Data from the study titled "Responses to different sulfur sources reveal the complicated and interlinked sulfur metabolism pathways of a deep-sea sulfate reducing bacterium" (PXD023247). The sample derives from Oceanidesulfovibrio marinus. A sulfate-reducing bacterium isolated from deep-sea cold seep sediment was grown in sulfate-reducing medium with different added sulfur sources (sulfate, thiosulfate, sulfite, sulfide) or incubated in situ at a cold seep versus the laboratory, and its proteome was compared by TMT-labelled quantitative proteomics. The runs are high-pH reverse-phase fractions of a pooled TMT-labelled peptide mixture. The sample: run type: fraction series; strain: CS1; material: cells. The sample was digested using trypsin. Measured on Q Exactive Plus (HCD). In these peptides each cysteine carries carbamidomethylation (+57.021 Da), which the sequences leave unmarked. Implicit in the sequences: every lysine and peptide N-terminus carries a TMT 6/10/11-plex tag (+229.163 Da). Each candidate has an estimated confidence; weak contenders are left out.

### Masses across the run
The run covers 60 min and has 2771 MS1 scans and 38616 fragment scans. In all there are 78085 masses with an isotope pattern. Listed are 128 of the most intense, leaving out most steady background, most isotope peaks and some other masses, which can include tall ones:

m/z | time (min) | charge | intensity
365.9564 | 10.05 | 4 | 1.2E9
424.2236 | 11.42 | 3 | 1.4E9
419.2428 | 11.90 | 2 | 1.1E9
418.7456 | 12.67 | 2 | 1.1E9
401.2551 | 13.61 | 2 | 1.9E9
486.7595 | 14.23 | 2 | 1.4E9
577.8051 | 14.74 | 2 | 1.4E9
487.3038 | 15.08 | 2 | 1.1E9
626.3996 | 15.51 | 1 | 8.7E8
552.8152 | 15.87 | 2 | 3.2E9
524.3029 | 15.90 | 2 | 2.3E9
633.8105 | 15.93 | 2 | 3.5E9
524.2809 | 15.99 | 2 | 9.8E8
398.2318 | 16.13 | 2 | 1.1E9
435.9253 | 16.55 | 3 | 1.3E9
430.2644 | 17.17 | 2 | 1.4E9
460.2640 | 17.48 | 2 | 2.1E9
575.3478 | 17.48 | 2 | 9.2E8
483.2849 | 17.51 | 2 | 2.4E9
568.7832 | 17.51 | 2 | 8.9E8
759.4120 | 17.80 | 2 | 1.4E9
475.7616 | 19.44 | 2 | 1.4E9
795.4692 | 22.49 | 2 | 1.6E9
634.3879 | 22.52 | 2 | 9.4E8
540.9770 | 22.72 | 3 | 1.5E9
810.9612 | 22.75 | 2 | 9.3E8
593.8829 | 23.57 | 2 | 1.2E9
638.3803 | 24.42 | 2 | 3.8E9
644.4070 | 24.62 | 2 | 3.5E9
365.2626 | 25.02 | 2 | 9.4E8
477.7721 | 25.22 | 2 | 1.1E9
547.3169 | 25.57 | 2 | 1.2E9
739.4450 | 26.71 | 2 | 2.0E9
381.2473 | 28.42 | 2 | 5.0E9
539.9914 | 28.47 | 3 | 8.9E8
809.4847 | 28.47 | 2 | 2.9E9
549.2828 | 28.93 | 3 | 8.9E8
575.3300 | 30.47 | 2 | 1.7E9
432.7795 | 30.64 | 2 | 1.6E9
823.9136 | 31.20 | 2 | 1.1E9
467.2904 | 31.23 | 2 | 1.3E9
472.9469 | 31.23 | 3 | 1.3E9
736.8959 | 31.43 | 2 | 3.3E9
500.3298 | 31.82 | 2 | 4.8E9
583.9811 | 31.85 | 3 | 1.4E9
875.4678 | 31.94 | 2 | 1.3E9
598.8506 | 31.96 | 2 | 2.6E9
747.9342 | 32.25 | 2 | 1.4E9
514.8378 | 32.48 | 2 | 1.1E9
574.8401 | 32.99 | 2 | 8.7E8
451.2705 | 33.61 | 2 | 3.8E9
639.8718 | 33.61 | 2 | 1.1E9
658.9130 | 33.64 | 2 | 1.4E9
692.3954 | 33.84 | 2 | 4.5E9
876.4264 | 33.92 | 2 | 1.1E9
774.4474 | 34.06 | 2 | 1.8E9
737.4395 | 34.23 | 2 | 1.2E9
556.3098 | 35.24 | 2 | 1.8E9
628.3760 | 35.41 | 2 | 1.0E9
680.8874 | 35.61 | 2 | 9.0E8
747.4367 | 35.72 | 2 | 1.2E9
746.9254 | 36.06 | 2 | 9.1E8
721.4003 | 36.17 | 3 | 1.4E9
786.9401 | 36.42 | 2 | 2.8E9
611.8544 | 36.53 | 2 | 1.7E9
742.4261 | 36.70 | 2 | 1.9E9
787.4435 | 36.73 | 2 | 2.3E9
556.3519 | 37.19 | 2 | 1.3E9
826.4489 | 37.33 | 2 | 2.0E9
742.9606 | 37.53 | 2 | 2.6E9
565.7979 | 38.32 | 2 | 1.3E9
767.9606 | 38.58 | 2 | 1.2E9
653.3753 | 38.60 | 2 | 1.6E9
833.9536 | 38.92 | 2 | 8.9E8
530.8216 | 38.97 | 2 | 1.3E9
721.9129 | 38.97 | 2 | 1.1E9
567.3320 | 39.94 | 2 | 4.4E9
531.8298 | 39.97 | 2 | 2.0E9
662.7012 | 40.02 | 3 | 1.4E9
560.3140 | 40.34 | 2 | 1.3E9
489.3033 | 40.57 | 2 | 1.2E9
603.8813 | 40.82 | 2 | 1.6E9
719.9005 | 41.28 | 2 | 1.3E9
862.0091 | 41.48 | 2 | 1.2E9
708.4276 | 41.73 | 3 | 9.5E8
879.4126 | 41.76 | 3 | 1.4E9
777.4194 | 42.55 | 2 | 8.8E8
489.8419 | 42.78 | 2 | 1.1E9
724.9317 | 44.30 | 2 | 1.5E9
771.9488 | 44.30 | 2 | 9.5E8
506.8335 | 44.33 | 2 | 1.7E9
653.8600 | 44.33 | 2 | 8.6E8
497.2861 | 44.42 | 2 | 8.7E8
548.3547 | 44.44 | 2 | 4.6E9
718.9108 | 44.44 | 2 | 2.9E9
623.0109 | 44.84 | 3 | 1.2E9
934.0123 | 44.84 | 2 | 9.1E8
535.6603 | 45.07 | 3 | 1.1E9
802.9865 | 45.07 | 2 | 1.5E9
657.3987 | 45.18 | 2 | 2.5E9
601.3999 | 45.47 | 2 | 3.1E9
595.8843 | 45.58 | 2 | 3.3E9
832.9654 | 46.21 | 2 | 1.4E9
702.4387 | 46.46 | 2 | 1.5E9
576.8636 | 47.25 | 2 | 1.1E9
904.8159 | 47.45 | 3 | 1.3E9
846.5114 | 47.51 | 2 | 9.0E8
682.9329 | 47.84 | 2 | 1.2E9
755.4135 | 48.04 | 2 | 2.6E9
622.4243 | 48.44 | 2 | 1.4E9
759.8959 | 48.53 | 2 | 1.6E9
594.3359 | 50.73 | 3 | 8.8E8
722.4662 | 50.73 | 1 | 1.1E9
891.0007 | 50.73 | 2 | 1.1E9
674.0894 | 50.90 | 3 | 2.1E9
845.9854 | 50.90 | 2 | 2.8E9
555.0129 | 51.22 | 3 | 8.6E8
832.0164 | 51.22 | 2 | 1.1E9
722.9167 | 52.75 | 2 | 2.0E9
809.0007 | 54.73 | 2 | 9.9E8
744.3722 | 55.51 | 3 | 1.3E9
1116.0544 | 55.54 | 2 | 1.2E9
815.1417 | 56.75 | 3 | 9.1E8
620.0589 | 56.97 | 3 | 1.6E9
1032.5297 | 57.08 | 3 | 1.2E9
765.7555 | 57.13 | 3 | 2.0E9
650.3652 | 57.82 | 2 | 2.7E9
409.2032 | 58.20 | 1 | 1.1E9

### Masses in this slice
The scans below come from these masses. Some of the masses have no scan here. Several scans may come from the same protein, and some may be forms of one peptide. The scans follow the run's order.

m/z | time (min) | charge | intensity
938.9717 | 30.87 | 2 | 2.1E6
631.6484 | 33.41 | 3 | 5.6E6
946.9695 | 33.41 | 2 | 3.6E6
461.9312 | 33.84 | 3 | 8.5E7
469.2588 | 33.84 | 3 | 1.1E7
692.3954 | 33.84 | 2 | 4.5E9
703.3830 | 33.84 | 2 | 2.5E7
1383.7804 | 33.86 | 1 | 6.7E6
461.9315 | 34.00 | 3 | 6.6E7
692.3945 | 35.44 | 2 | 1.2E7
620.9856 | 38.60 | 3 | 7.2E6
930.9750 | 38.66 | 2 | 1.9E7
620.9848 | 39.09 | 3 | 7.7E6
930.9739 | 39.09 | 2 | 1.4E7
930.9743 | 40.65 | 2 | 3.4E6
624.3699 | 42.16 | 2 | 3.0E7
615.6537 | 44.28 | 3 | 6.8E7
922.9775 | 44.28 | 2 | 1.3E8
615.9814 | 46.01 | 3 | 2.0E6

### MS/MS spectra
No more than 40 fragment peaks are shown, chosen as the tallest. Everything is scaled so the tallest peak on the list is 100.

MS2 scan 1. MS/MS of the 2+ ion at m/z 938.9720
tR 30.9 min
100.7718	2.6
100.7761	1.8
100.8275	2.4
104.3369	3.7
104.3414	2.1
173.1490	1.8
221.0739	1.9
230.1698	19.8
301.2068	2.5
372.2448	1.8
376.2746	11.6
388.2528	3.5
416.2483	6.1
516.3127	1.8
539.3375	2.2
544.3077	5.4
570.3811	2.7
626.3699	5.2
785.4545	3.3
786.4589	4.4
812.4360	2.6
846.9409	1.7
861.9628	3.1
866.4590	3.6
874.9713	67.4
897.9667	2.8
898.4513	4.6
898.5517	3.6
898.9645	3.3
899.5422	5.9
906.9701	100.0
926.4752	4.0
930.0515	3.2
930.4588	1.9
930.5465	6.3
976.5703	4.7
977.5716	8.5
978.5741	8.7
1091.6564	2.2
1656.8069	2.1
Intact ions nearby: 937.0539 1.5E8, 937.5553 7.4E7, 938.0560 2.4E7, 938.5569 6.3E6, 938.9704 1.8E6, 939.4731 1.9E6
Interpretation: WQM[+15.9949]M[+15.9949]INGESYK [0.90]
Source protein: Adenylyl-sulfate reductase subunit alpha (DQK91_00230, A0A6P1ZPA3)
Assignments:
100.7718	2.6 [unknown]
100.7761	1.8 [unknown]
100.8275	2.4 [unknown]
104.3369	3.7 [unknown]
104.3414	2.1 [unknown]
173.1490	1.8 [unknown]
221.0739	1.9 [unknown]
230.1698	19.8 [cleaved tag]
301.2068	2.5 [unknown]
372.2448	1.8 [unknown]
376.2746	11.6 [y1]
388.2528	3.5 [a1]
416.2483	6.1 [b1]
516.3127	1.8 [a2]
539.3375	2.2 [y2]
544.3077	5.4 [b2]
570.3811	2.7 [unknown]
626.3699	5.2 [y3]
785.4545	3.3 [unknown]
786.4589	4.4 [unknown]
812.4360	2.6 [y5]
846.9409	1.7 [unknown]
861.9628	3.1 [unknown]
866.4590	3.6 [unknown]
874.9713	67.4 [unknown]
897.9667	2.8 [unknown]
898.4513	4.6 [unknown]
898.5517	3.6 [unknown]
898.9645	3.3 [unknown]
899.5422	5.9 [unknown]
906.9701	100.0 [parent-CH4SO(2+)]
926.4752	4.0 [y6]
930.0515	3.2 [unknown]
930.4588	1.9 [parent-NH3(2+)]
930.5465	6.3 [unknown]
976.5703	4.7 [unknown]
977.5716	8.5 [unknown]
978.5741	8.7 [unknown]
1091.6564	2.2 [unknown]
1656.8069	2.1 [unknown]

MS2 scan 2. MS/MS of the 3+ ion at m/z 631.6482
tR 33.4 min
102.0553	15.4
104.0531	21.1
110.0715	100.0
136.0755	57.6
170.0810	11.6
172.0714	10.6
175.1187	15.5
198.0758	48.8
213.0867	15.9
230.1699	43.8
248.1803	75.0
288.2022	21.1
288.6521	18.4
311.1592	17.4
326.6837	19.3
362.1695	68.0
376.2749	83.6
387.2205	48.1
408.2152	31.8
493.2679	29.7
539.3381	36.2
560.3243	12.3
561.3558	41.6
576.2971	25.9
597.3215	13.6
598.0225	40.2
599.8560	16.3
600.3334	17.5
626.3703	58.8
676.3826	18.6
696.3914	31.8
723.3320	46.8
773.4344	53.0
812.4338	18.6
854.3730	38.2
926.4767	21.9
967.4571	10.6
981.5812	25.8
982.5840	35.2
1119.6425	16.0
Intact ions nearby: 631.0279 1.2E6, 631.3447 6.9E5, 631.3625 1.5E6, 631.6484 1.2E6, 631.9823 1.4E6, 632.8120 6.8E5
Compared with scan 1, the neutral mass is about 15.99 Da heavier. Recurring here: that scan's y1, y2, y3, y5 and y6.
Interpretation: W[+31.9898]QM[+15.9949]MINGESYK [0.90]
Source protein: Adenylyl-sulfate reductase subunit alpha (DQK91_00230, A0A6P1ZPA3)
Assignments:
102.0553	15.4 [imm(E)]
104.0531	21.1 [imm(M)]
110.0715	100.0 [unknown]
136.0755	57.6 [imm(Y)]
170.0810	11.6 [unknown]
172.0714	10.6 [unknown]
175.1187	15.5 [unknown]
198.0758	48.8 [unknown]
213.0867	15.9 [unknown]
230.1699	43.8 [cleaved tag]
248.1803	75.0 [unknown]
288.2022	21.1 [unknown]
288.6521	18.4 [unknown]
311.1592	17.4 [unknown]
326.6837	19.3 [unknown]
362.1695	68.0 [unknown]
376.2749	83.6 [y1]
387.2205	48.1 [unknown]
408.2152	31.8 [unknown]
493.2679	29.7 [unknown]
539.3381	36.2 [y2]
560.3243	12.3 [unknown]
561.3558	41.6 [unknown]
576.2971	25.9 [b2]
597.3215	13.6 [unknown]
598.0225	40.2 [unknown]
599.8560	16.3 [unknown]
600.3334	17.5 [unknown]
626.3703	58.8 [y3]
676.3826	18.6 [unknown]
696.3914	31.8 [unknown]
723.3320	46.8 [b3]
773.4344	53.0 [unknown]
812.4338	18.6 [y5]
854.3730	38.2 [b4]
926.4767	21.9 [y6]
967.4571	10.6 [b5]
981.5812	25.8 [unknown]
982.5840	35.2 [unknown]
1119.6425	16.0 [unknown]

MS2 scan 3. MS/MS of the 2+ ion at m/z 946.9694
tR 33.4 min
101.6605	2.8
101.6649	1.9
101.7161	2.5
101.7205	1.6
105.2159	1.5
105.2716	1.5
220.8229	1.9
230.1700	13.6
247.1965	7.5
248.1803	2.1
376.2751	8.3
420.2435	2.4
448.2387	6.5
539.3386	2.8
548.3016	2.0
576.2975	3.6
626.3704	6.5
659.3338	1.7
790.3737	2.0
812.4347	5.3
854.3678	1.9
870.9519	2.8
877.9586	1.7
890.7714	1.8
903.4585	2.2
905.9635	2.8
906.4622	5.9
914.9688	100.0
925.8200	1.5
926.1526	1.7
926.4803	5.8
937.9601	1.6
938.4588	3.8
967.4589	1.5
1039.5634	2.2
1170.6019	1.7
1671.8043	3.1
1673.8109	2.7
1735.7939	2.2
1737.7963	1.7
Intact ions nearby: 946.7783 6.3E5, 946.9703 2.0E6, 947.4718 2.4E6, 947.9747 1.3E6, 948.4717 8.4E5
Same neutral mass as scan 2, in a different charge state and at about the same time. The peaks in common include scan 2's b2, b4, b5, y1, y2, y3, y5 and y6.
Interpretation: W[+31.9898]QM[+15.9949]MINGESYK [0.85]; alternatively another sequence or form [0.15]
Source protein: Adenylyl-sulfate reductase subunit alpha (DQK91_00230, A0A6P1ZPA3)
Assignments:
101.6605	2.8 [unknown]
101.6649	1.9 [unknown]
101.7161	2.5 [unknown]
101.7205	1.6 [unknown]
105.2159	1.5 [unknown]
105.2716	1.5 [unknown]
220.8229	1.9 [unknown]
230.1700	13.6 [cleaved tag]
247.1965	7.5 [unknown]
248.1803	2.1 [unknown]
376.2751	8.3 [y1]
420.2435	2.4 [a1]
448.2387	6.5 [b1]
539.3386	2.8 [y2]
548.3016	2.0 [a2]
576.2975	3.6 [b2]
626.3704	6.5 [y3]
659.3338	1.7 [b3-CH4SO]
790.3737	2.0 [b4-CH4SO]
812.4347	5.3 [y5]
854.3678	1.9 [b4]
870.9519	2.8 [unknown]
877.9586	1.7 [unknown]
890.7714	1.8 [unknown]
903.4585	2.2 [b5-CH4SO]
905.9635	2.8 [unknown]
906.4622	5.9 [unknown]
914.9688	100.0 [parent-CH4SO(2+)]
925.8200	1.5 [unknown]
926.1526	1.7 [unknown]
926.4803	5.8 [y6]
937.9601	1.6 [parent-H2O(2+)]
938.4588	3.8 [parent-NH3(2+)]
967.4589	1.5 [b5]
1039.5634	2.2 [y7]
1170.6019	1.7 [y8]
1671.8043	3.1 [unknown]
1673.8109	2.7 [unknown]
1735.7939	2.2 [unknown]
1737.7963	1.7 [unknown]

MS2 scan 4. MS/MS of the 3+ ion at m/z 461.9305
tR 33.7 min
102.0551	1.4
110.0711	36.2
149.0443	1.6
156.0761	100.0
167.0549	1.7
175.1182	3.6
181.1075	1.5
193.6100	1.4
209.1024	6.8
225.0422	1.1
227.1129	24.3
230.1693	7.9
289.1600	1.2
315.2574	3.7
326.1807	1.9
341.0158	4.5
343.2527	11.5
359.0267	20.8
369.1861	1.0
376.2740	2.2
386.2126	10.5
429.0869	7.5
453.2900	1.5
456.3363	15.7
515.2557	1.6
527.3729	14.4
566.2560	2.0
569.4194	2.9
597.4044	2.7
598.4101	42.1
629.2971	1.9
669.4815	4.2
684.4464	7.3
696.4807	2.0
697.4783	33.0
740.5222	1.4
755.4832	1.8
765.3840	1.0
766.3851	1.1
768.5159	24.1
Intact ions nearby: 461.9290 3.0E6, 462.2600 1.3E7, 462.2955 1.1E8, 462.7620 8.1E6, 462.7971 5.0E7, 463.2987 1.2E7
Interpretation: LLLDANEPNR [0.99]
Source protein: Adenylyl-sulfate reductase subunit alpha (DQK91_00230, A0A6P1ZPA3)
Assignments:
102.0551	1.4 [imm(E)]
110.0711	36.2 [unknown]
149.0443	1.6 [unknown]
156.0761	100.0 [unknown]
167.0549	1.7 [unknown]
175.1182	3.6 [y1]
181.1075	1.5 [unknown]
193.6100	1.4 [y3(2+)]
209.1024	6.8 [unknown]
225.0422	1.1 [unknown]
227.1129	24.3 [unknown]
230.1693	7.9 [cleaved tag]
289.1600	1.2 [y2]
315.2574	3.7 [a1]
326.1807	1.9 [unknown]
341.0158	4.5 [unknown]
343.2527	11.5 [b1]
359.0267	20.8 [unknown]
369.1861	1.0 [y3-NH3]
376.2740	2.2 [unknown]
386.2126	10.5 [y3]
429.0869	7.5 [unknown]
453.2900	1.5 [unknown]
456.3363	15.7 [b2]
515.2557	1.6 [y4]
527.3729	14.4 [unknown]
566.2560	2.0 [unknown]
569.4194	2.9 [b3]
597.4044	2.7 [unknown]
598.4101	42.1 [unknown]
629.2971	1.9 [y5]
669.4815	4.2 [unknown]
684.4464	7.3 [b4]
696.4807	2.0 [unknown]
697.4783	33.0 [unknown]
740.5222	1.4 [unknown]
755.4832	1.8 [b5]
765.3840	1.0 [unknown]
766.3851	1.1 [unknown]
768.5159	24.1 [unknown]

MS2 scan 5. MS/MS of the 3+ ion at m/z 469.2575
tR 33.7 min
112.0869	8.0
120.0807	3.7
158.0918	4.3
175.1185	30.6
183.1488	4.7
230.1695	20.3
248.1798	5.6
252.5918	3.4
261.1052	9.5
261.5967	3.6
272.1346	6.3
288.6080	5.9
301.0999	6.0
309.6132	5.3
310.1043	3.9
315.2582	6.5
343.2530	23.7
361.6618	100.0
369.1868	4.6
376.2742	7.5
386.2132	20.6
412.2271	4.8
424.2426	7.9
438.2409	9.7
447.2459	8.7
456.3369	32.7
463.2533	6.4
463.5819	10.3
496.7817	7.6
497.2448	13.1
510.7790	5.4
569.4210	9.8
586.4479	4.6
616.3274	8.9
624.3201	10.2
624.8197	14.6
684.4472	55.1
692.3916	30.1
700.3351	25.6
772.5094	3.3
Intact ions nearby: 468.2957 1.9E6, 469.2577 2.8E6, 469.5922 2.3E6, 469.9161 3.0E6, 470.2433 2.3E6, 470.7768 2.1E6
Compared with scan 4, this peptide measures about 21.98 Da heavier. The peaks in common include that scan's b1, b2, b3, b4, y1 and y3.
Interpretation: LLLDANEPNR and a sodium ion in place of a proton (+21.982 Da), position not fixed by the fragments [0.90]
Source protein: Adenylyl-sulfate reductase subunit alpha (DQK91_00230, A0A6P1ZPA3)
Assignments:
112.0869	8.0 [imm(R-NH3)]
120.0807	3.7 [unknown]
158.0918	4.3 [y1-NH3]
175.1185	30.6 [y1]
183.1488	4.7 [unknown]
230.1695	20.3 [cleaved tag]
248.1798	5.6 [unknown]
252.5918	3.4 [unknown]
261.1052	9.5 [unknown]
261.5967	3.6 [unknown]
272.1346	6.3 [y2-NH3]
288.6080	5.9 [unknown]
301.0999	6.0 [unknown]
309.6132	5.3 [unknown]
310.1043	3.9 [unknown]
315.2582	6.5 [a1]
343.2530	23.7 [b1]
361.6618	100.0 [y6(2+)]
369.1868	4.6 [y3-NH3]
376.2742	7.5 [unknown]
386.2132	20.6 [y3]
412.2271	4.8 [unknown]
424.2426	7.9 [unknown]
438.2409	9.7 [unknown]
447.2459	8.7 [unknown]
456.3369	32.7 [b2]
463.2533	6.4 [parent-H2O(3+)]
463.5819	10.3 [parent-NH3(3+)]
496.7817	7.6 [unknown]
497.2448	13.1 [unknown]
510.7790	5.4 [unknown]
569.4210	9.8 [b3]
586.4479	4.6 [unknown]
616.3274	8.9 [unknown]
624.3201	10.2 [unknown]
624.8197	14.6 [unknown]
684.4472	55.1 [b4]
692.3916	30.1 [unknown]
700.3351	25.6 [unknown]
772.5094	3.3 [unknown]

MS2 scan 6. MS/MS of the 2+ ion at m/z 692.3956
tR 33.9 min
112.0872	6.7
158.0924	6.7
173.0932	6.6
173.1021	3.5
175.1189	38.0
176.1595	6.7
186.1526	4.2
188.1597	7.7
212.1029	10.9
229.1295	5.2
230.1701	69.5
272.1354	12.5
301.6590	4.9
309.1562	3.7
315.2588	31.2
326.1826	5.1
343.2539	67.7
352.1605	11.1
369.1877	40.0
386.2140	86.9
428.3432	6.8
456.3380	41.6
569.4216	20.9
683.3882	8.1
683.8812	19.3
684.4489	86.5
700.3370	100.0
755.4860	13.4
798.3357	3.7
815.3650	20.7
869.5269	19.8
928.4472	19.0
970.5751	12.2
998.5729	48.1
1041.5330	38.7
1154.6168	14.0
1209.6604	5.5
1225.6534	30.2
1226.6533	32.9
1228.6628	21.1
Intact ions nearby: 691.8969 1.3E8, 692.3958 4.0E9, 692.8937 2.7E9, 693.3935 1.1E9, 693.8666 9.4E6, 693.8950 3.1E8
Same neutral mass as scan 4, in a different charge state and at about the same time. Recurring here: that scan's b1, b2, b3, b4, b5, y1 and y3.
Interpretation: LLLDANEPNR [0.99]
Source protein: Adenylyl-sulfate reductase subunit alpha (DQK91_00230, A0A6P1ZPA3)
Assignments:
112.0872	6.7 [imm(R-NH3)]
158.0924	6.7 [y1-NH3]
173.0932	6.6 [unknown]
173.1021	3.5 [unknown]
175.1189	38.0 [y1]
176.1595	6.7 [unknown]
186.1526	4.2 [unknown]
188.1597	7.7 [unknown]
212.1029	10.9 [internal PN]
229.1295	5.2 [unknown]
230.1701	69.5 [cleaved tag]
272.1354	12.5 [y2-NH3]
301.6590	4.9 [unknown]
309.1562	3.7 [unknown]
315.2588	31.2 [a1]
326.1826	5.1 [unknown]
343.2539	67.7 [b1]
352.1605	11.1 [unknown]
369.1877	40.0 [y3-NH3]
386.2140	86.9 [y3]
428.3432	6.8 [a2]
456.3380	41.6 [b2]
569.4216	20.9 [b3]
683.3882	8.1 [parent-H2O(2+)]
683.8812	19.3 [parent-NH3(2+)]
684.4489	86.5 [b4]
700.3370	100.0 [y6]
755.4860	13.4 [b5]
798.3357	3.7 [y7-NH3]
815.3650	20.7 [y7]
869.5269	19.8 [b6]
928.4472	19.0 [y8]
970.5751	12.2 [a7]
998.5729	48.1 [b7]
1041.5330	38.7 [y9]
1154.6168	14.0 [unknown]
1209.6604	5.5 [b9]
1225.6534	30.2 [unknown]
1226.6533	32.9 [unknown]
1228.6628	21.1 [unknown]

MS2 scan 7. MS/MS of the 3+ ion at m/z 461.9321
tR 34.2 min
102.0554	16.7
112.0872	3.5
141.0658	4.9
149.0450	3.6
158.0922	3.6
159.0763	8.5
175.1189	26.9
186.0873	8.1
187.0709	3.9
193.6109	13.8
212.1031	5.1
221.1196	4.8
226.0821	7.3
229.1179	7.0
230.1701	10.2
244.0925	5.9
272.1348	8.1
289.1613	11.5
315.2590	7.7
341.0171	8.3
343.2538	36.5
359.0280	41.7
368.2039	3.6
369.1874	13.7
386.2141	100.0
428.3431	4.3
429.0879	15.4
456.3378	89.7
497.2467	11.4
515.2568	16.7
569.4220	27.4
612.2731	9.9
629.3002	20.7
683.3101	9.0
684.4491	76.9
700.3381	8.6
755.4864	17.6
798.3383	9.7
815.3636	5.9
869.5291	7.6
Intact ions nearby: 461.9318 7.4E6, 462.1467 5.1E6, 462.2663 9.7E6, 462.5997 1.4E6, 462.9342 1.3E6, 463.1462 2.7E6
The same neutral mass as scan 6, at another charge and at about the same time. Shared peaks include scan 6's b3, b4, b5, b6, y1, y3, y6 and y7.
Interpretation: LLLDANEPNR [0.99]
Source protein: Adenylyl-sulfate reductase subunit alpha (DQK91_00230, A0A6P1ZPA3)
Assignments:
102.0554	16.7 [imm(E)]
112.0872	3.5 [imm(R-NH3)]
141.0658	4.9 [unknown]
149.0450	3.6 [unknown]
158.0922	3.6 [y1-NH3]
159.0763	8.5 [internal DA-CO]
175.1189	26.9 [y1]
186.0873	8.1 [internal AN]
187.0709	3.9 [internal DA]
193.6109	13.8 [y3(2+)]
212.1031	5.1 [internal PN]
221.1196	4.8 [unknown]
226.0821	7.3 [internal NE-H2O]
229.1179	7.0 [internal LD]
230.1701	10.2 [cleaved tag]
244.0925	5.9 [internal NE]
272.1348	8.1 [y2-NH3]
289.1613	11.5 [y2]
315.2590	7.7 [a1]
341.0171	8.3 [unknown]
343.2538	36.5 [b1]
359.0280	41.7 [unknown]
368.2039	3.6 [y3-H2O]
369.1874	13.7 [y3-NH3]
386.2141	100.0 [y3]
428.3431	4.3 [a2]
429.0879	15.4 [unknown]
456.3378	89.7 [b2]
497.2467	11.4 [y4-H2O]
515.2568	16.7 [y4]
569.4220	27.4 [b3]
612.2731	9.9 [y5-NH3]
629.3002	20.7 [y5]
683.3101	9.0 [y6-NH3]
684.4491	76.9 [b4]
700.3381	8.6 [y6]
755.4864	17.6 [b5]
798.3383	9.7 [y7-NH3]
815.3636	5.9 [y7]
869.5291	7.6 [b6]

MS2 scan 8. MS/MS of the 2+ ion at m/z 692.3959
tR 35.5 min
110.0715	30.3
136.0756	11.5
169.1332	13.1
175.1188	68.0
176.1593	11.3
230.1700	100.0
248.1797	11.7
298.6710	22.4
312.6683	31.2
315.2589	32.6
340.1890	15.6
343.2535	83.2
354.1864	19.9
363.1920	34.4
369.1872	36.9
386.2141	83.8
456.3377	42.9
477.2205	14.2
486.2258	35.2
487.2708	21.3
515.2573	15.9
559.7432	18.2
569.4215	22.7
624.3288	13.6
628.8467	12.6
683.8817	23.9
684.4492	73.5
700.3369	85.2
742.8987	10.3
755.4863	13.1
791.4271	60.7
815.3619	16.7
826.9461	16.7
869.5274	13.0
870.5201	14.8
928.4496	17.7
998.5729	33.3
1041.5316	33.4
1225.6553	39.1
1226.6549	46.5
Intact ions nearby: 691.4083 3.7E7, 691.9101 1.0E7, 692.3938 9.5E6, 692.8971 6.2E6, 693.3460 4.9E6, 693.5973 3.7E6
Same precursor as scan 6, but 2 min later. Shared peaks include that scan's b6, b7, y1, y3, y6, y7, y8 and y9.
Interpretation: LLLDANEPNR [0.99]
Source protein: Adenylyl-sulfate reductase subunit alpha (DQK91_00230, A0A6P1ZPA3)
Assignments:
110.0715	30.3 [unknown]
136.0756	11.5 [unknown]
169.1332	13.1 [unknown]
175.1188	68.0 [y1]
176.1593	11.3 [unknown]
230.1700	100.0 [cleaved tag]
248.1797	11.7 [unknown]
298.6710	22.4 [unknown]
312.6683	31.2 [unknown]
315.2589	32.6 [a1]
340.1890	15.6 [unknown]
343.2535	83.2 [b1]
354.1864	19.9 [unknown]
363.1920	34.4 [unknown]
369.1872	36.9 [y3-NH3]
386.2141	83.8 [y3]
456.3377	42.9 [b2]
477.2205	14.2 [unknown]
486.2258	35.2 [unknown]
487.2708	21.3 [unknown]
515.2573	15.9 [y4]
559.7432	18.2 [unknown]
569.4215	22.7 [b3]
624.3288	13.6 [unknown]
628.8467	12.6 [unknown]
683.8817	23.9 [parent-NH3(2+)]
684.4492	73.5 [b4]
700.3369	85.2 [y6]
742.8987	10.3 [unknown]
755.4863	13.1 [b5]
791.4271	60.7 [unknown]
815.3619	16.7 [y7]
826.9461	16.7 [unknown]
869.5274	13.0 [b6]
870.5201	14.8 [unknown]
928.4496	17.7 [y8]
998.5729	33.3 [b7]
1041.5316	33.4 [y9]
1225.6553	39.1 [unknown]
1226.6549	46.5 [unknown]

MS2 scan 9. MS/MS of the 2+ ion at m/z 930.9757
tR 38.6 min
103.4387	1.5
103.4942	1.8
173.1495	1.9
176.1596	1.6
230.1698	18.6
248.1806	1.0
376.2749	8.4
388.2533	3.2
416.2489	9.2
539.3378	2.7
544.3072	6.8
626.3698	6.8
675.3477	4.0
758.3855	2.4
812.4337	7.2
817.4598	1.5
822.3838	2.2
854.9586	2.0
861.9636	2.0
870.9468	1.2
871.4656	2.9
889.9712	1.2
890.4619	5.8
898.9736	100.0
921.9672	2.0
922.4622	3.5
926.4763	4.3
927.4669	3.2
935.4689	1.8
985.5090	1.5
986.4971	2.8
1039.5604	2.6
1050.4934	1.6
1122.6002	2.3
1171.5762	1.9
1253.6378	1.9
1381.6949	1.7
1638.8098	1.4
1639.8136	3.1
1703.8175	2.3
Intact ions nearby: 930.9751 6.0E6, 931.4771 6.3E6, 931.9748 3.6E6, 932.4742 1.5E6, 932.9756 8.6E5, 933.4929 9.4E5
Against scan 1, the neutral mass is about 15.99 Da lighter. Shared peaks include scan 1's b1, b2, y1, y2, y3, y5 and y6.
Interpretation: WQMM[+15.9949]INGESYK [0.98]
Source protein: Adenylyl-sulfate reductase subunit alpha (DQK91_00230, A0A6P1ZPA3)
Assignments:
103.4387	1.5 [unknown]
103.4942	1.8 [unknown]
173.1495	1.9 [unknown]
176.1596	1.6 [unknown]
230.1698	18.6 [cleaved tag]
248.1806	1.0 [unknown]
376.2749	8.4 [y1]
388.2533	3.2 [a1]
416.2489	9.2 [b1]
539.3378	2.7 [y2]
544.3072	6.8 [b2]
626.3698	6.8 [y3]
675.3477	4.0 [b3]
758.3855	2.4 [b4-CH4SO]
812.4337	7.2 [y5]
817.4598	1.5 [unknown]
822.3838	2.2 [b4]
854.9586	2.0 [unknown]
861.9636	2.0 [unknown]
870.9468	1.2 [unknown]
871.4656	2.9 [b5-CH4SO]
889.9712	1.2 [unknown]
890.4619	5.8 [unknown]
898.9736	100.0 [parent-CH4SO(2+)]
921.9672	2.0 [parent-H2O(2+)]
922.4622	3.5 [parent-NH3(2+)]
926.4763	4.3 [y6]
927.4669	3.2 [unknown]
935.4689	1.8 [b5]
985.5090	1.5 [b6-CH4SO]
986.4971	2.8 [unknown]
1039.5604	2.6 [y7]
1050.4934	1.6 [unknown]
1122.6002	2.3 [y8-CH4SO]
1171.5762	1.9 [b8-CH4SO]
1253.6378	1.9 [y9-CH4SO]
1381.6949	1.7 [y10-CH4SO]
1638.8098	1.4 [unknown]
1639.8136	3.1 [unknown]
1703.8175	2.3 [unknown]

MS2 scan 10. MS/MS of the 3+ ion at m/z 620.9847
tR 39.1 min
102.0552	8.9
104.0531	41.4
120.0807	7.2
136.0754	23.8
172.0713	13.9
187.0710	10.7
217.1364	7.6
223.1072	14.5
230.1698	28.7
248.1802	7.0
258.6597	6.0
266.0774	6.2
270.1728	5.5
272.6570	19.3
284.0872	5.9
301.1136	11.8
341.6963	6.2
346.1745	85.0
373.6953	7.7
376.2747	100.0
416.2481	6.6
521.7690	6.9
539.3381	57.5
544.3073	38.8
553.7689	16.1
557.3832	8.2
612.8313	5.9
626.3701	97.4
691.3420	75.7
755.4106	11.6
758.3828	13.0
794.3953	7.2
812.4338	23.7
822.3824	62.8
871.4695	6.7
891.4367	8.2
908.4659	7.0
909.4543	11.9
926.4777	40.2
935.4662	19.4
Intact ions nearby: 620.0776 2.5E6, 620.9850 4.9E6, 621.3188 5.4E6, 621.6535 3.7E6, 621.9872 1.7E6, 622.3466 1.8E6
The same neutral mass as scan 9, at another charge. A modification may sit on another residue here, which would move the fragments between the two sites. Shared peaks include that scan's b2, b4, b5, y1, y2, y3, y5 and y6.
Interpretation: WQM[+15.9949]MINGESYK [0.99]
Source protein: Adenylyl-sulfate reductase subunit alpha (DQK91_00230, A0A6P1ZPA3)
Assignments:
102.0552	8.9 [imm(E)]
104.0531	41.4 [imm(M)]
120.0807	7.2 [unknown]
136.0754	23.8 [imm(Y)]
172.0713	13.9 [internal NG]
187.0710	10.7 [internal GE]
217.1364	7.6 [unknown]
223.1072	14.5 [unknown]
230.1698	28.7 [cleaved tag]
248.1802	7.0 [unknown]
258.6597	6.0 [unknown]
266.0774	6.2 [unknown]
270.1728	5.5 [y2(2+)]
272.6570	19.3 [unknown]
284.0872	5.9 [unknown]
301.1136	11.8 [internal NGE]
341.6963	6.2 [unknown]
346.1745	85.0 [unknown]
373.6953	7.7 [unknown]
376.2747	100.0 [y1]
416.2481	6.6 [b1]
521.7690	6.9 [unknown]
539.3381	57.5 [y2]
544.3073	38.8 [b2]
553.7689	16.1 [unknown]
557.3832	8.2 [unknown]
612.8313	5.9 [unknown]
626.3701	97.4 [y3]
691.3420	75.7 [b3]
755.4106	11.6 [y4]
758.3828	13.0 [b4-CH4SO]
794.3953	7.2 [unknown]
812.4338	23.7 [y5]
822.3824	62.8 [b4]
871.4695	6.7 [b5-CH4SO]
891.4367	8.2 [unknown]
908.4659	7.0 [y6-H2O]
909.4543	11.9 [y6-NH3]
926.4777	40.2 [y6]
935.4662	19.4 [b5]

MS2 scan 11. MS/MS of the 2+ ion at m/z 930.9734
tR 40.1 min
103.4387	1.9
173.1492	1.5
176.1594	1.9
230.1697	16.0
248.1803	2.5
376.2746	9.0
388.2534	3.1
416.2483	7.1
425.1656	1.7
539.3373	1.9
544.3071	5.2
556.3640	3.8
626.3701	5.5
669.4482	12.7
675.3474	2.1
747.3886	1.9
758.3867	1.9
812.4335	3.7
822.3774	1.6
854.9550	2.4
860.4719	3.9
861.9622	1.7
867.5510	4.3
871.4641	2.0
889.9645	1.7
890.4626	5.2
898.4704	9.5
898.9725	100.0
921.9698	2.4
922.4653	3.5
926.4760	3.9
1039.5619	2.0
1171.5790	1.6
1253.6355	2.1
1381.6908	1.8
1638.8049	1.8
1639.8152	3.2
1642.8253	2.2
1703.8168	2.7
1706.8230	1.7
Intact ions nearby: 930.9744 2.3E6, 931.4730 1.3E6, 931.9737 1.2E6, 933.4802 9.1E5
Same neutral mass as scan 10, in a different charge state. A modification may sit on another residue here, which would move the fragments between the two sites. The peaks in common include scan 10's b1, b2, b4, y1, y2, y3, y5 and y6.
Interpretation: WQMM[+15.9949]INGESYK [0.95]
Source protein: Adenylyl-sulfate reductase subunit alpha (DQK91_00230, A0A6P1ZPA3)
Assignments:
103.4387	1.9 [unknown]
173.1492	1.5 [unknown]
176.1594	1.9 [unknown]
230.1697	16.0 [cleaved tag]
248.1803	2.5 [unknown]
376.2746	9.0 [y1]
388.2534	3.1 [a1]
416.2483	7.1 [b1]
425.1656	1.7 [unknown]
539.3373	1.9 [y2]
544.3071	5.2 [b2]
556.3640	3.8 [unknown]
626.3701	5.5 [y3]
669.4482	12.7 [unknown]
675.3474	2.1 [b3]
747.3886	1.9 [unknown]
758.3867	1.9 [b4-CH4SO]
812.4335	3.7 [y5]
822.3774	1.6 [b4]
854.9550	2.4 [unknown]
860.4719	3.9 [unknown]
861.9622	1.7 [unknown]
867.5510	4.3 [unknown]
871.4641	2.0 [b5-CH4SO]
889.9645	1.7 [unknown]
890.4626	5.2 [unknown]
898.4704	9.5 [unknown]
898.9725	100.0 [parent-CH4SO(2+)]
921.9698	2.4 [parent-H2O(2+)]
922.4653	3.5 [parent-NH3(2+)]
926.4760	3.9 [y6]
1039.5619	2.0 [y7]
1171.5790	1.6 [b8-CH4SO]
1253.6355	2.1 [y9-CH4SO]
1381.6908	1.8 [y10-CH4SO]
1638.8049	1.8 [unknown]
1639.8152	3.2 [unknown]
1642.8253	2.2 [unknown]
1703.8168	2.7 [unknown]
1706.8230	1.7 [unknown]

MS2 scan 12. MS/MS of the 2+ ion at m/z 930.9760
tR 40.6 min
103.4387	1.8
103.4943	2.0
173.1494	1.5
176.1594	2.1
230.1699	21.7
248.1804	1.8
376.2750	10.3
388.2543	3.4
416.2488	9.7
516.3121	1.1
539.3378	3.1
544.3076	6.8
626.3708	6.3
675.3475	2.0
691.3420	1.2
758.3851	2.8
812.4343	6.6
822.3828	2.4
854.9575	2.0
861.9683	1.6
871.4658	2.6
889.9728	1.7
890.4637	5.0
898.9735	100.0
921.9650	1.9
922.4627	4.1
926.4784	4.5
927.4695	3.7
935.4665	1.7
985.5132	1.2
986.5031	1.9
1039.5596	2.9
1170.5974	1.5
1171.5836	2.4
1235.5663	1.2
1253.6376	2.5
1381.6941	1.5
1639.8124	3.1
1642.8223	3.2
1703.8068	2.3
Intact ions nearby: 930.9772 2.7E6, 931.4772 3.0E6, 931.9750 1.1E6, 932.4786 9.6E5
The same precursor as scan 9, but 2 min later. A modification may sit on another residue here, which would move the fragments between the two sites. Shared peaks include scan 9's b4, b5, y1, y2, y3, y5, y6 and y7.
Interpretation: WQM[+15.9949]MINGESYK [0.95]; alternatively WQMM[+15.9949]INGESYK [0.05]
These differ only in where the modification sits.
Source protein: Adenylyl-sulfate reductase subunit alpha (DQK91_00230, A0A6P1ZPA3)
Assignments (first sequence):
103.4387	1.8 [unknown]
103.4943	2.0 [unknown]
173.1494	1.5 [unknown]
176.1594	2.1 [unknown]
230.1699	21.7 [cleaved tag]
248.1804	1.8 [unknown]
376.2750	10.3 [y1]
388.2543	3.4 [a1]
416.2488	9.7 [b1]
516.3121	1.1 [a2]
539.3378	3.1 [y2]
544.3076	6.8 [b2]
626.3708	6.3 [y3]
675.3475	2.0 [unknown]
691.3420	1.2 [b3]
758.3851	2.8 [b4-CH4SO]
812.4343	6.6 [y5]
822.3828	2.4 [b4]
854.9575	2.0 [unknown]
861.9683	1.6 [unknown]
871.4658	2.6 [b5-CH4SO]
889.9728	1.7 [unknown]
890.4637	5.0 [unknown]
898.9735	100.0 [parent-CH4SO(2+)]
921.9650	1.9 [parent-H2O(2+)]
922.4627	4.1 [parent-NH3(2+)]
926.4784	4.5 [y6]
927.4695	3.7 [unknown]
935.4665	1.7 [b5]
985.5132	1.2 [b6-CH4SO]
986.5031	1.9 [unknown]
1039.5596	2.9 [y7]
1170.5974	1.5 [y8]
1171.5836	2.4 [unknown]
1235.5663	1.2 [b8]
1253.6376	2.5 [y9-CH4SO]
1381.6941	1.5 [y10-CH4SO]
1639.8124	3.1 [unknown]
1642.8223	3.2 [unknown]
1703.8068	2.3 [unknown]

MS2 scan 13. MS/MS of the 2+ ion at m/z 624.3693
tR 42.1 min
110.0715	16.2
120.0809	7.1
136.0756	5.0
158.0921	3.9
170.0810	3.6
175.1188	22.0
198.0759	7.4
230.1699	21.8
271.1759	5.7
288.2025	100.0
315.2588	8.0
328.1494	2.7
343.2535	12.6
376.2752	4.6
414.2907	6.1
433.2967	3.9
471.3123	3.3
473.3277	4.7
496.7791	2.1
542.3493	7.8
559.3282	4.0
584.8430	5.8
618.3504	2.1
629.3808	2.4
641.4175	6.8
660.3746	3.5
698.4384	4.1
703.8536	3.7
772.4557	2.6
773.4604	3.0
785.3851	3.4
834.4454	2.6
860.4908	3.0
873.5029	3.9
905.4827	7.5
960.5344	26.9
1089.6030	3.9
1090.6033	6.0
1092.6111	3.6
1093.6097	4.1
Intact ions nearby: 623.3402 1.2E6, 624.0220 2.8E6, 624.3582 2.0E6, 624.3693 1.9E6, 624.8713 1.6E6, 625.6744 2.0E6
Interpretation: IAGAVGFN[+0.9840]LR [0.99]
Source protein: Adenylyl-sulfate reductase subunit alpha (DQK91_00230, A0A6P1ZPA3)
Assignments:
110.0715	16.2 [unknown]
120.0809	7.1 [imm(F)]
136.0756	5.0 [unknown]
158.0921	3.9 [y1-NH3]
170.0810	3.6 [unknown]
175.1188	22.0 [y1]
198.0759	7.4 [unknown]
230.1699	21.8 [cleaved tag]
271.1759	5.7 [y2-NH3]
288.2025	100.0 [y2]
315.2588	8.0 [a1]
328.1494	2.7 [unknown]
343.2535	12.6 [b1]
376.2752	4.6 [unknown]
414.2907	6.1 [b2]
433.2967	3.9 [unknown]
471.3123	3.3 [b3]
473.3277	4.7 [unknown]
496.7791	2.1 [unknown]
542.3493	7.8 [b4]
559.3282	4.0 [unknown]
584.8430	5.8 [unknown]
618.3504	2.1 [unknown]
629.3808	2.4 [unknown]
641.4175	6.8 [b5]
660.3746	3.5 [unknown]
698.4384	4.1 [b6]
703.8536	3.7 [unknown]
772.4557	2.6 [unknown]
773.4604	3.0 [unknown]
785.3851	3.4 [unknown]
834.4454	2.6 [y8]
860.4908	3.0 [unknown]
873.5029	3.9 [unknown]
905.4827	7.5 [y9]
960.5344	26.9 [b8]
1089.6030	3.9 [unknown]
1090.6033	6.0 [unknown]
1092.6111	3.6 [unknown]
1093.6097	4.1 [unknown]

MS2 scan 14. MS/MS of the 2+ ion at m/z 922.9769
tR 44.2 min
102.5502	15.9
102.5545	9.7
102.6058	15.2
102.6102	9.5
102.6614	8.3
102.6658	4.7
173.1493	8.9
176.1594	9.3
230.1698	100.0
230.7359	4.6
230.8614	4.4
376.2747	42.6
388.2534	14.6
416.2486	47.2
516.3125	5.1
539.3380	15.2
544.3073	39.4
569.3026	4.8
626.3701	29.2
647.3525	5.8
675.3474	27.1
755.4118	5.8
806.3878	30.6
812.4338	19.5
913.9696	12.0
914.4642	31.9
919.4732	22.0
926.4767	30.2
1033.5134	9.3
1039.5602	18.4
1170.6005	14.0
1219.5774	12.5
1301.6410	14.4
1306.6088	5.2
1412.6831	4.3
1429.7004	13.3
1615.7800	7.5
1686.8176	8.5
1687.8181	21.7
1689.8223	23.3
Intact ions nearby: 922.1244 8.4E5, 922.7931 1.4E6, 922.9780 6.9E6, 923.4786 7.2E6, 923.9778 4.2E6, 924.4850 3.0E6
Against scan 11, the neutral mass is about 15.99 Da lighter. Recurring here: that scan's b2, b3, y1, y2, y3, y5, y6 and y7. Moved by the same mass: scan 11's b4 to 806.3878.
Interpretation: WQMMINGESYK [0.99]
Source protein: Adenylyl-sulfate reductase subunit alpha (DQK91_00230, A0A6P1ZPA3)
Assignments:
102.5502	15.9 [unknown]
102.5545	9.7 [unknown]
102.6058	15.2 [unknown]
102.6102	9.5 [unknown]
102.6614	8.3 [unknown]
102.6658	4.7 [unknown]
173.1493	8.9 [unknown]
176.1594	9.3 [unknown]
230.1698	100.0 [cleaved tag]
230.7359	4.6 [unknown]
230.8614	4.4 [unknown]
376.2747	42.6 [y1]
388.2534	14.6 [a1]
416.2486	47.2 [b1]
516.3125	5.1 [a2]
539.3380	15.2 [y2]
544.3073	39.4 [b2]
569.3026	4.8 [unknown]
626.3701	29.2 [y3]
647.3525	5.8 [a3]
675.3474	27.1 [b3]
755.4118	5.8 [y4]
806.3878	30.6 [b4]
812.4338	19.5 [y5]
913.9696	12.0 [parent-H2O(2+)]
914.4642	31.9 [parent-NH3(2+)]
919.4732	22.0 [b5]
926.4767	30.2 [y6]
1033.5134	9.3 [b6]
1039.5602	18.4 [y7]
1170.6005	14.0 [y8]
1219.5774	12.5 [b8]
1301.6410	14.4 [y9]
1306.6088	5.2 [b9]
1412.6831	4.3 [y10-NH3]
1429.7004	13.3 [y10]
1615.7800	7.5 [unknown]
1686.8176	8.5 [unknown]
1687.8181	21.7 [unknown]
1689.8223	23.3 [unknown]

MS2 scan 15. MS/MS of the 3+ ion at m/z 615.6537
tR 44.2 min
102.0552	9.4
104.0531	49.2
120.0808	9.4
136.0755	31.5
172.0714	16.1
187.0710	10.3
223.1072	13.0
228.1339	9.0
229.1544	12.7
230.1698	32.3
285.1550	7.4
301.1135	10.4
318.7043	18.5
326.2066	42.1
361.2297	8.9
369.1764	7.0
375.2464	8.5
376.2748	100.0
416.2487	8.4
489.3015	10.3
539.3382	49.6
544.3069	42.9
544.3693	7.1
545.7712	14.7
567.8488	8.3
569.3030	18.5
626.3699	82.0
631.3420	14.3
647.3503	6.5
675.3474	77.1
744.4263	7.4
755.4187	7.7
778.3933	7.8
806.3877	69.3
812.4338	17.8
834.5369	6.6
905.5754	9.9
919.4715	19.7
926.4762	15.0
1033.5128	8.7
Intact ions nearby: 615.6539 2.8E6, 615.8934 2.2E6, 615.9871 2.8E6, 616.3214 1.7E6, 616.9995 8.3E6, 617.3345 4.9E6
Same neutral mass as scan 14, at another charge and at about the same time. Shared peaks include that scan's b5, b6, y1, y2, y3, y4, y5 and y6.
Interpretation: WQMMINGESYK [0.99]
Source protein: Adenylyl-sulfate reductase subunit alpha (DQK91_00230, A0A6P1ZPA3)
Assignments:
102.0552	9.4 [imm(E)]
104.0531	49.2 [imm(M)]
120.0808	9.4 [unknown]
136.0755	31.5 [imm(Y)]
172.0714	16.1 [internal NG]
187.0710	10.3 [internal GE]
223.1072	13.0 [unknown]
228.1339	9.0 [internal IN]
229.1544	12.7 [unknown]
230.1698	32.3 [cleaved tag]
285.1550	7.4 [internal ING]
301.1135	10.4 [internal NGE]
318.7043	18.5 [unknown]
326.2066	42.1 [unknown]
361.2297	8.9 [unknown]
369.1764	7.0 [unknown]
375.2464	8.5 [unknown]
376.2748	100.0 [y1]
416.2487	8.4 [b1]
489.3015	10.3 [unknown]
539.3382	49.6 [y2]
544.3069	42.9 [b2]
544.3693	7.1 [unknown]
545.7712	14.7 [unknown]
567.8488	8.3 [unknown]
569.3030	18.5 [unknown]
626.3699	82.0 [y3]
631.3420	14.3 [unknown]
647.3503	6.5 [a3]
675.3474	77.1 [b3]
744.4263	7.4 [unknown]
755.4187	7.7 [y4]
778.3933	7.8 [a4]
806.3877	69.3 [b4]
812.4338	17.8 [y5]
834.5369	6.6 [unknown]
905.5754	9.9 [unknown]
919.4715	19.7 [b5]
926.4762	15.0 [y6]
1033.5128	8.7 [b6]

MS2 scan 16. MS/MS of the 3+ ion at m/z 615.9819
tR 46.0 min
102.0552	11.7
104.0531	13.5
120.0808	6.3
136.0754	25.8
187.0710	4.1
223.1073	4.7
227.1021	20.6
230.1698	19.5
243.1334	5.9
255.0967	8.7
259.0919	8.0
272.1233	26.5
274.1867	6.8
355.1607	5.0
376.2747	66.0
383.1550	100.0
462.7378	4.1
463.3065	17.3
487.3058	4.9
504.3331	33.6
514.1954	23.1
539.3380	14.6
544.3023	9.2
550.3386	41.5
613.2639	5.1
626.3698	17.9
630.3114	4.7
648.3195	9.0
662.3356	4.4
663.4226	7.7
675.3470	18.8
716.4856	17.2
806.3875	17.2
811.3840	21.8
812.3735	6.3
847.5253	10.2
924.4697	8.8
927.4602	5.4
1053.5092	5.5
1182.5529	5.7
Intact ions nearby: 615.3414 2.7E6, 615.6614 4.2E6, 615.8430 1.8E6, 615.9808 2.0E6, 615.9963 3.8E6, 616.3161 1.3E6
Against scan 15, the neutral mass is about 0.98 Da heavier. The peaks in common include scan 15's b2, b3, b4, y1, y2 and y3. Shifted by that mass: scan 15's y6 to 927.4602.
Interpretation: WQMMIN[+0.9840]GESYK [0.95]
Source protein: Adenylyl-sulfate reductase subunit alpha (DQK91_00230, A0A6P1ZPA3)
Assignments:
102.0552	11.7 [imm(E)]
104.0531	13.5 [imm(M)]
120.0808	6.3 [unknown]
136.0754	25.8 [imm(Y)]
187.0710	4.1 [unknown]
223.1073	4.7 [unknown]
227.1021	20.6 [unknown]
230.1698	19.5 [cleaved tag]
243.1334	5.9 [unknown]
255.0967	8.7 [unknown]
259.0919	8.0 [unknown]
272.1233	26.5 [unknown]
274.1867	6.8 [unknown]
355.1607	5.0 [unknown]
376.2747	66.0 [y1]
383.1550	100.0 [unknown]
462.7378	4.1 [unknown]
463.3065	17.3 [unknown]
487.3058	4.9 [unknown]
504.3331	33.6 [unknown]
514.1954	23.1 [unknown]
539.3380	14.6 [y2]
544.3023	9.2 [b2]
550.3386	41.5 [unknown]
613.2639	5.1 [unknown]
626.3698	17.9 [y3]
630.3114	4.7 [unknown]
648.3195	9.0 [unknown]
662.3356	4.4 [unknown]
663.4226	7.7 [unknown]
675.3470	18.8 [b3]
716.4856	17.2 [unknown]
806.3875	17.2 [b4]
811.3840	21.8 [unknown]
812.3735	6.3 [unknown]
847.5253	10.2 [unknown]
924.4697	8.8 [unknown]
927.4602	5.4 [y6]
1053.5092	5.5 [unknown]
1182.5529	5.7 [unknown]

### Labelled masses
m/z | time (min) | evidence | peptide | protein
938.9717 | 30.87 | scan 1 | WQM[+15.9949]M[+15.9949]INGESYK | Adenylyl-sulfate reductase subunit alpha (A0A6P1ZPA3)
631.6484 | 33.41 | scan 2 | W[+31.9898]QM[+15.9949]MINGESYK | Adenylyl-sulfate reductase subunit alpha (A0A6P1ZPA3)
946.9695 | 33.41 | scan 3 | W[+31.9898]QM[+15.9949]MINGESYK | Adenylyl-sulfate reductase subunit alpha (A0A6P1ZPA3)
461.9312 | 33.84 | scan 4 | LLLDANEPNR | Adenylyl-sulfate reductase subunit alpha (A0A6P1ZPA3)
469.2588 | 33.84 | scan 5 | LLLDANEPNR with a sodium ion in place of a proton (+21.982 Da) (unlocalised) | Adenylyl-sulfate reductase subunit alpha (A0A6P1ZPA3)
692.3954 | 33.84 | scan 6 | LLLDANEPNR | Adenylyl-sulfate reductase subunit alpha (A0A6P1ZPA3)
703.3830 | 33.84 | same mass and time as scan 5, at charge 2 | LLLDANEPNR, carrying a sodium ion in place of a proton (+21.982 Da) at an undetermined site | Adenylyl-sulfate reductase subunit alpha (A0A6P1ZPA3)
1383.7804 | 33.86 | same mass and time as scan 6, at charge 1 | LLLDANEPNR | Adenylyl-sulfate reductase subunit alpha (A0A6P1ZPA3)
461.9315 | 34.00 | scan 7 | LLLDANEPNR | Adenylyl-sulfate reductase subunit alpha (A0A6P1ZPA3)
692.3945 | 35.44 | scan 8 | LLLDANEPNR | Adenylyl-sulfate reductase subunit alpha (A0A6P1ZPA3)
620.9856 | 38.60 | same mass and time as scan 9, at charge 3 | WQMM[+15.9949]INGESYK | Adenylyl-sulfate reductase subunit alpha (A0A6P1ZPA3)
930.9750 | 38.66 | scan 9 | WQMM[+15.9949]INGESYK | Adenylyl-sulfate reductase subunit alpha (A0A6P1ZPA3)
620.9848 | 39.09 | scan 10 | WQM[+15.9949]MINGESYK | Adenylyl-sulfate reductase subunit alpha (A0A6P1ZPA3)
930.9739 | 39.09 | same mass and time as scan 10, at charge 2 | WQM[+15.9949]MINGESYK | Adenylyl-sulfate reductase subunit alpha (A0A6P1ZPA3)
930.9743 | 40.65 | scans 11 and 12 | WQMM[+15.9949]INGESYK | Adenylyl-sulfate reductase subunit alpha (A0A6P1ZPA3)
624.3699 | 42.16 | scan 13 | IAGAVGFN[+0.9840]LR | Adenylyl-sulfate reductase subunit alpha (A0A6P1ZPA3)
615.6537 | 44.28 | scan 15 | WQMMINGESYK | Adenylyl-sulfate reductase subunit alpha (A0A6P1ZPA3)
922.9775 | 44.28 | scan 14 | WQMMINGESYK | Adenylyl-sulfate reductase subunit alpha (A0A6P1ZPA3)
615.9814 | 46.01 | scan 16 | WQMMIN[+0.9840]GESYK | Adenylyl-sulfate reductase subunit alpha (A0A6P1ZPA3)

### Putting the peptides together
- Scans 1, 2, 3, 4, 5, 6, 7, 8, 9, 10, 11, 12, 13, 14, 15 and 16: 3 peptides of Adenylyl-sulfate reductase subunit alpha (DQK91_00230, A0A6P1ZPA3). These scans cover residues 161-171 and 196-215 of its 664 residues.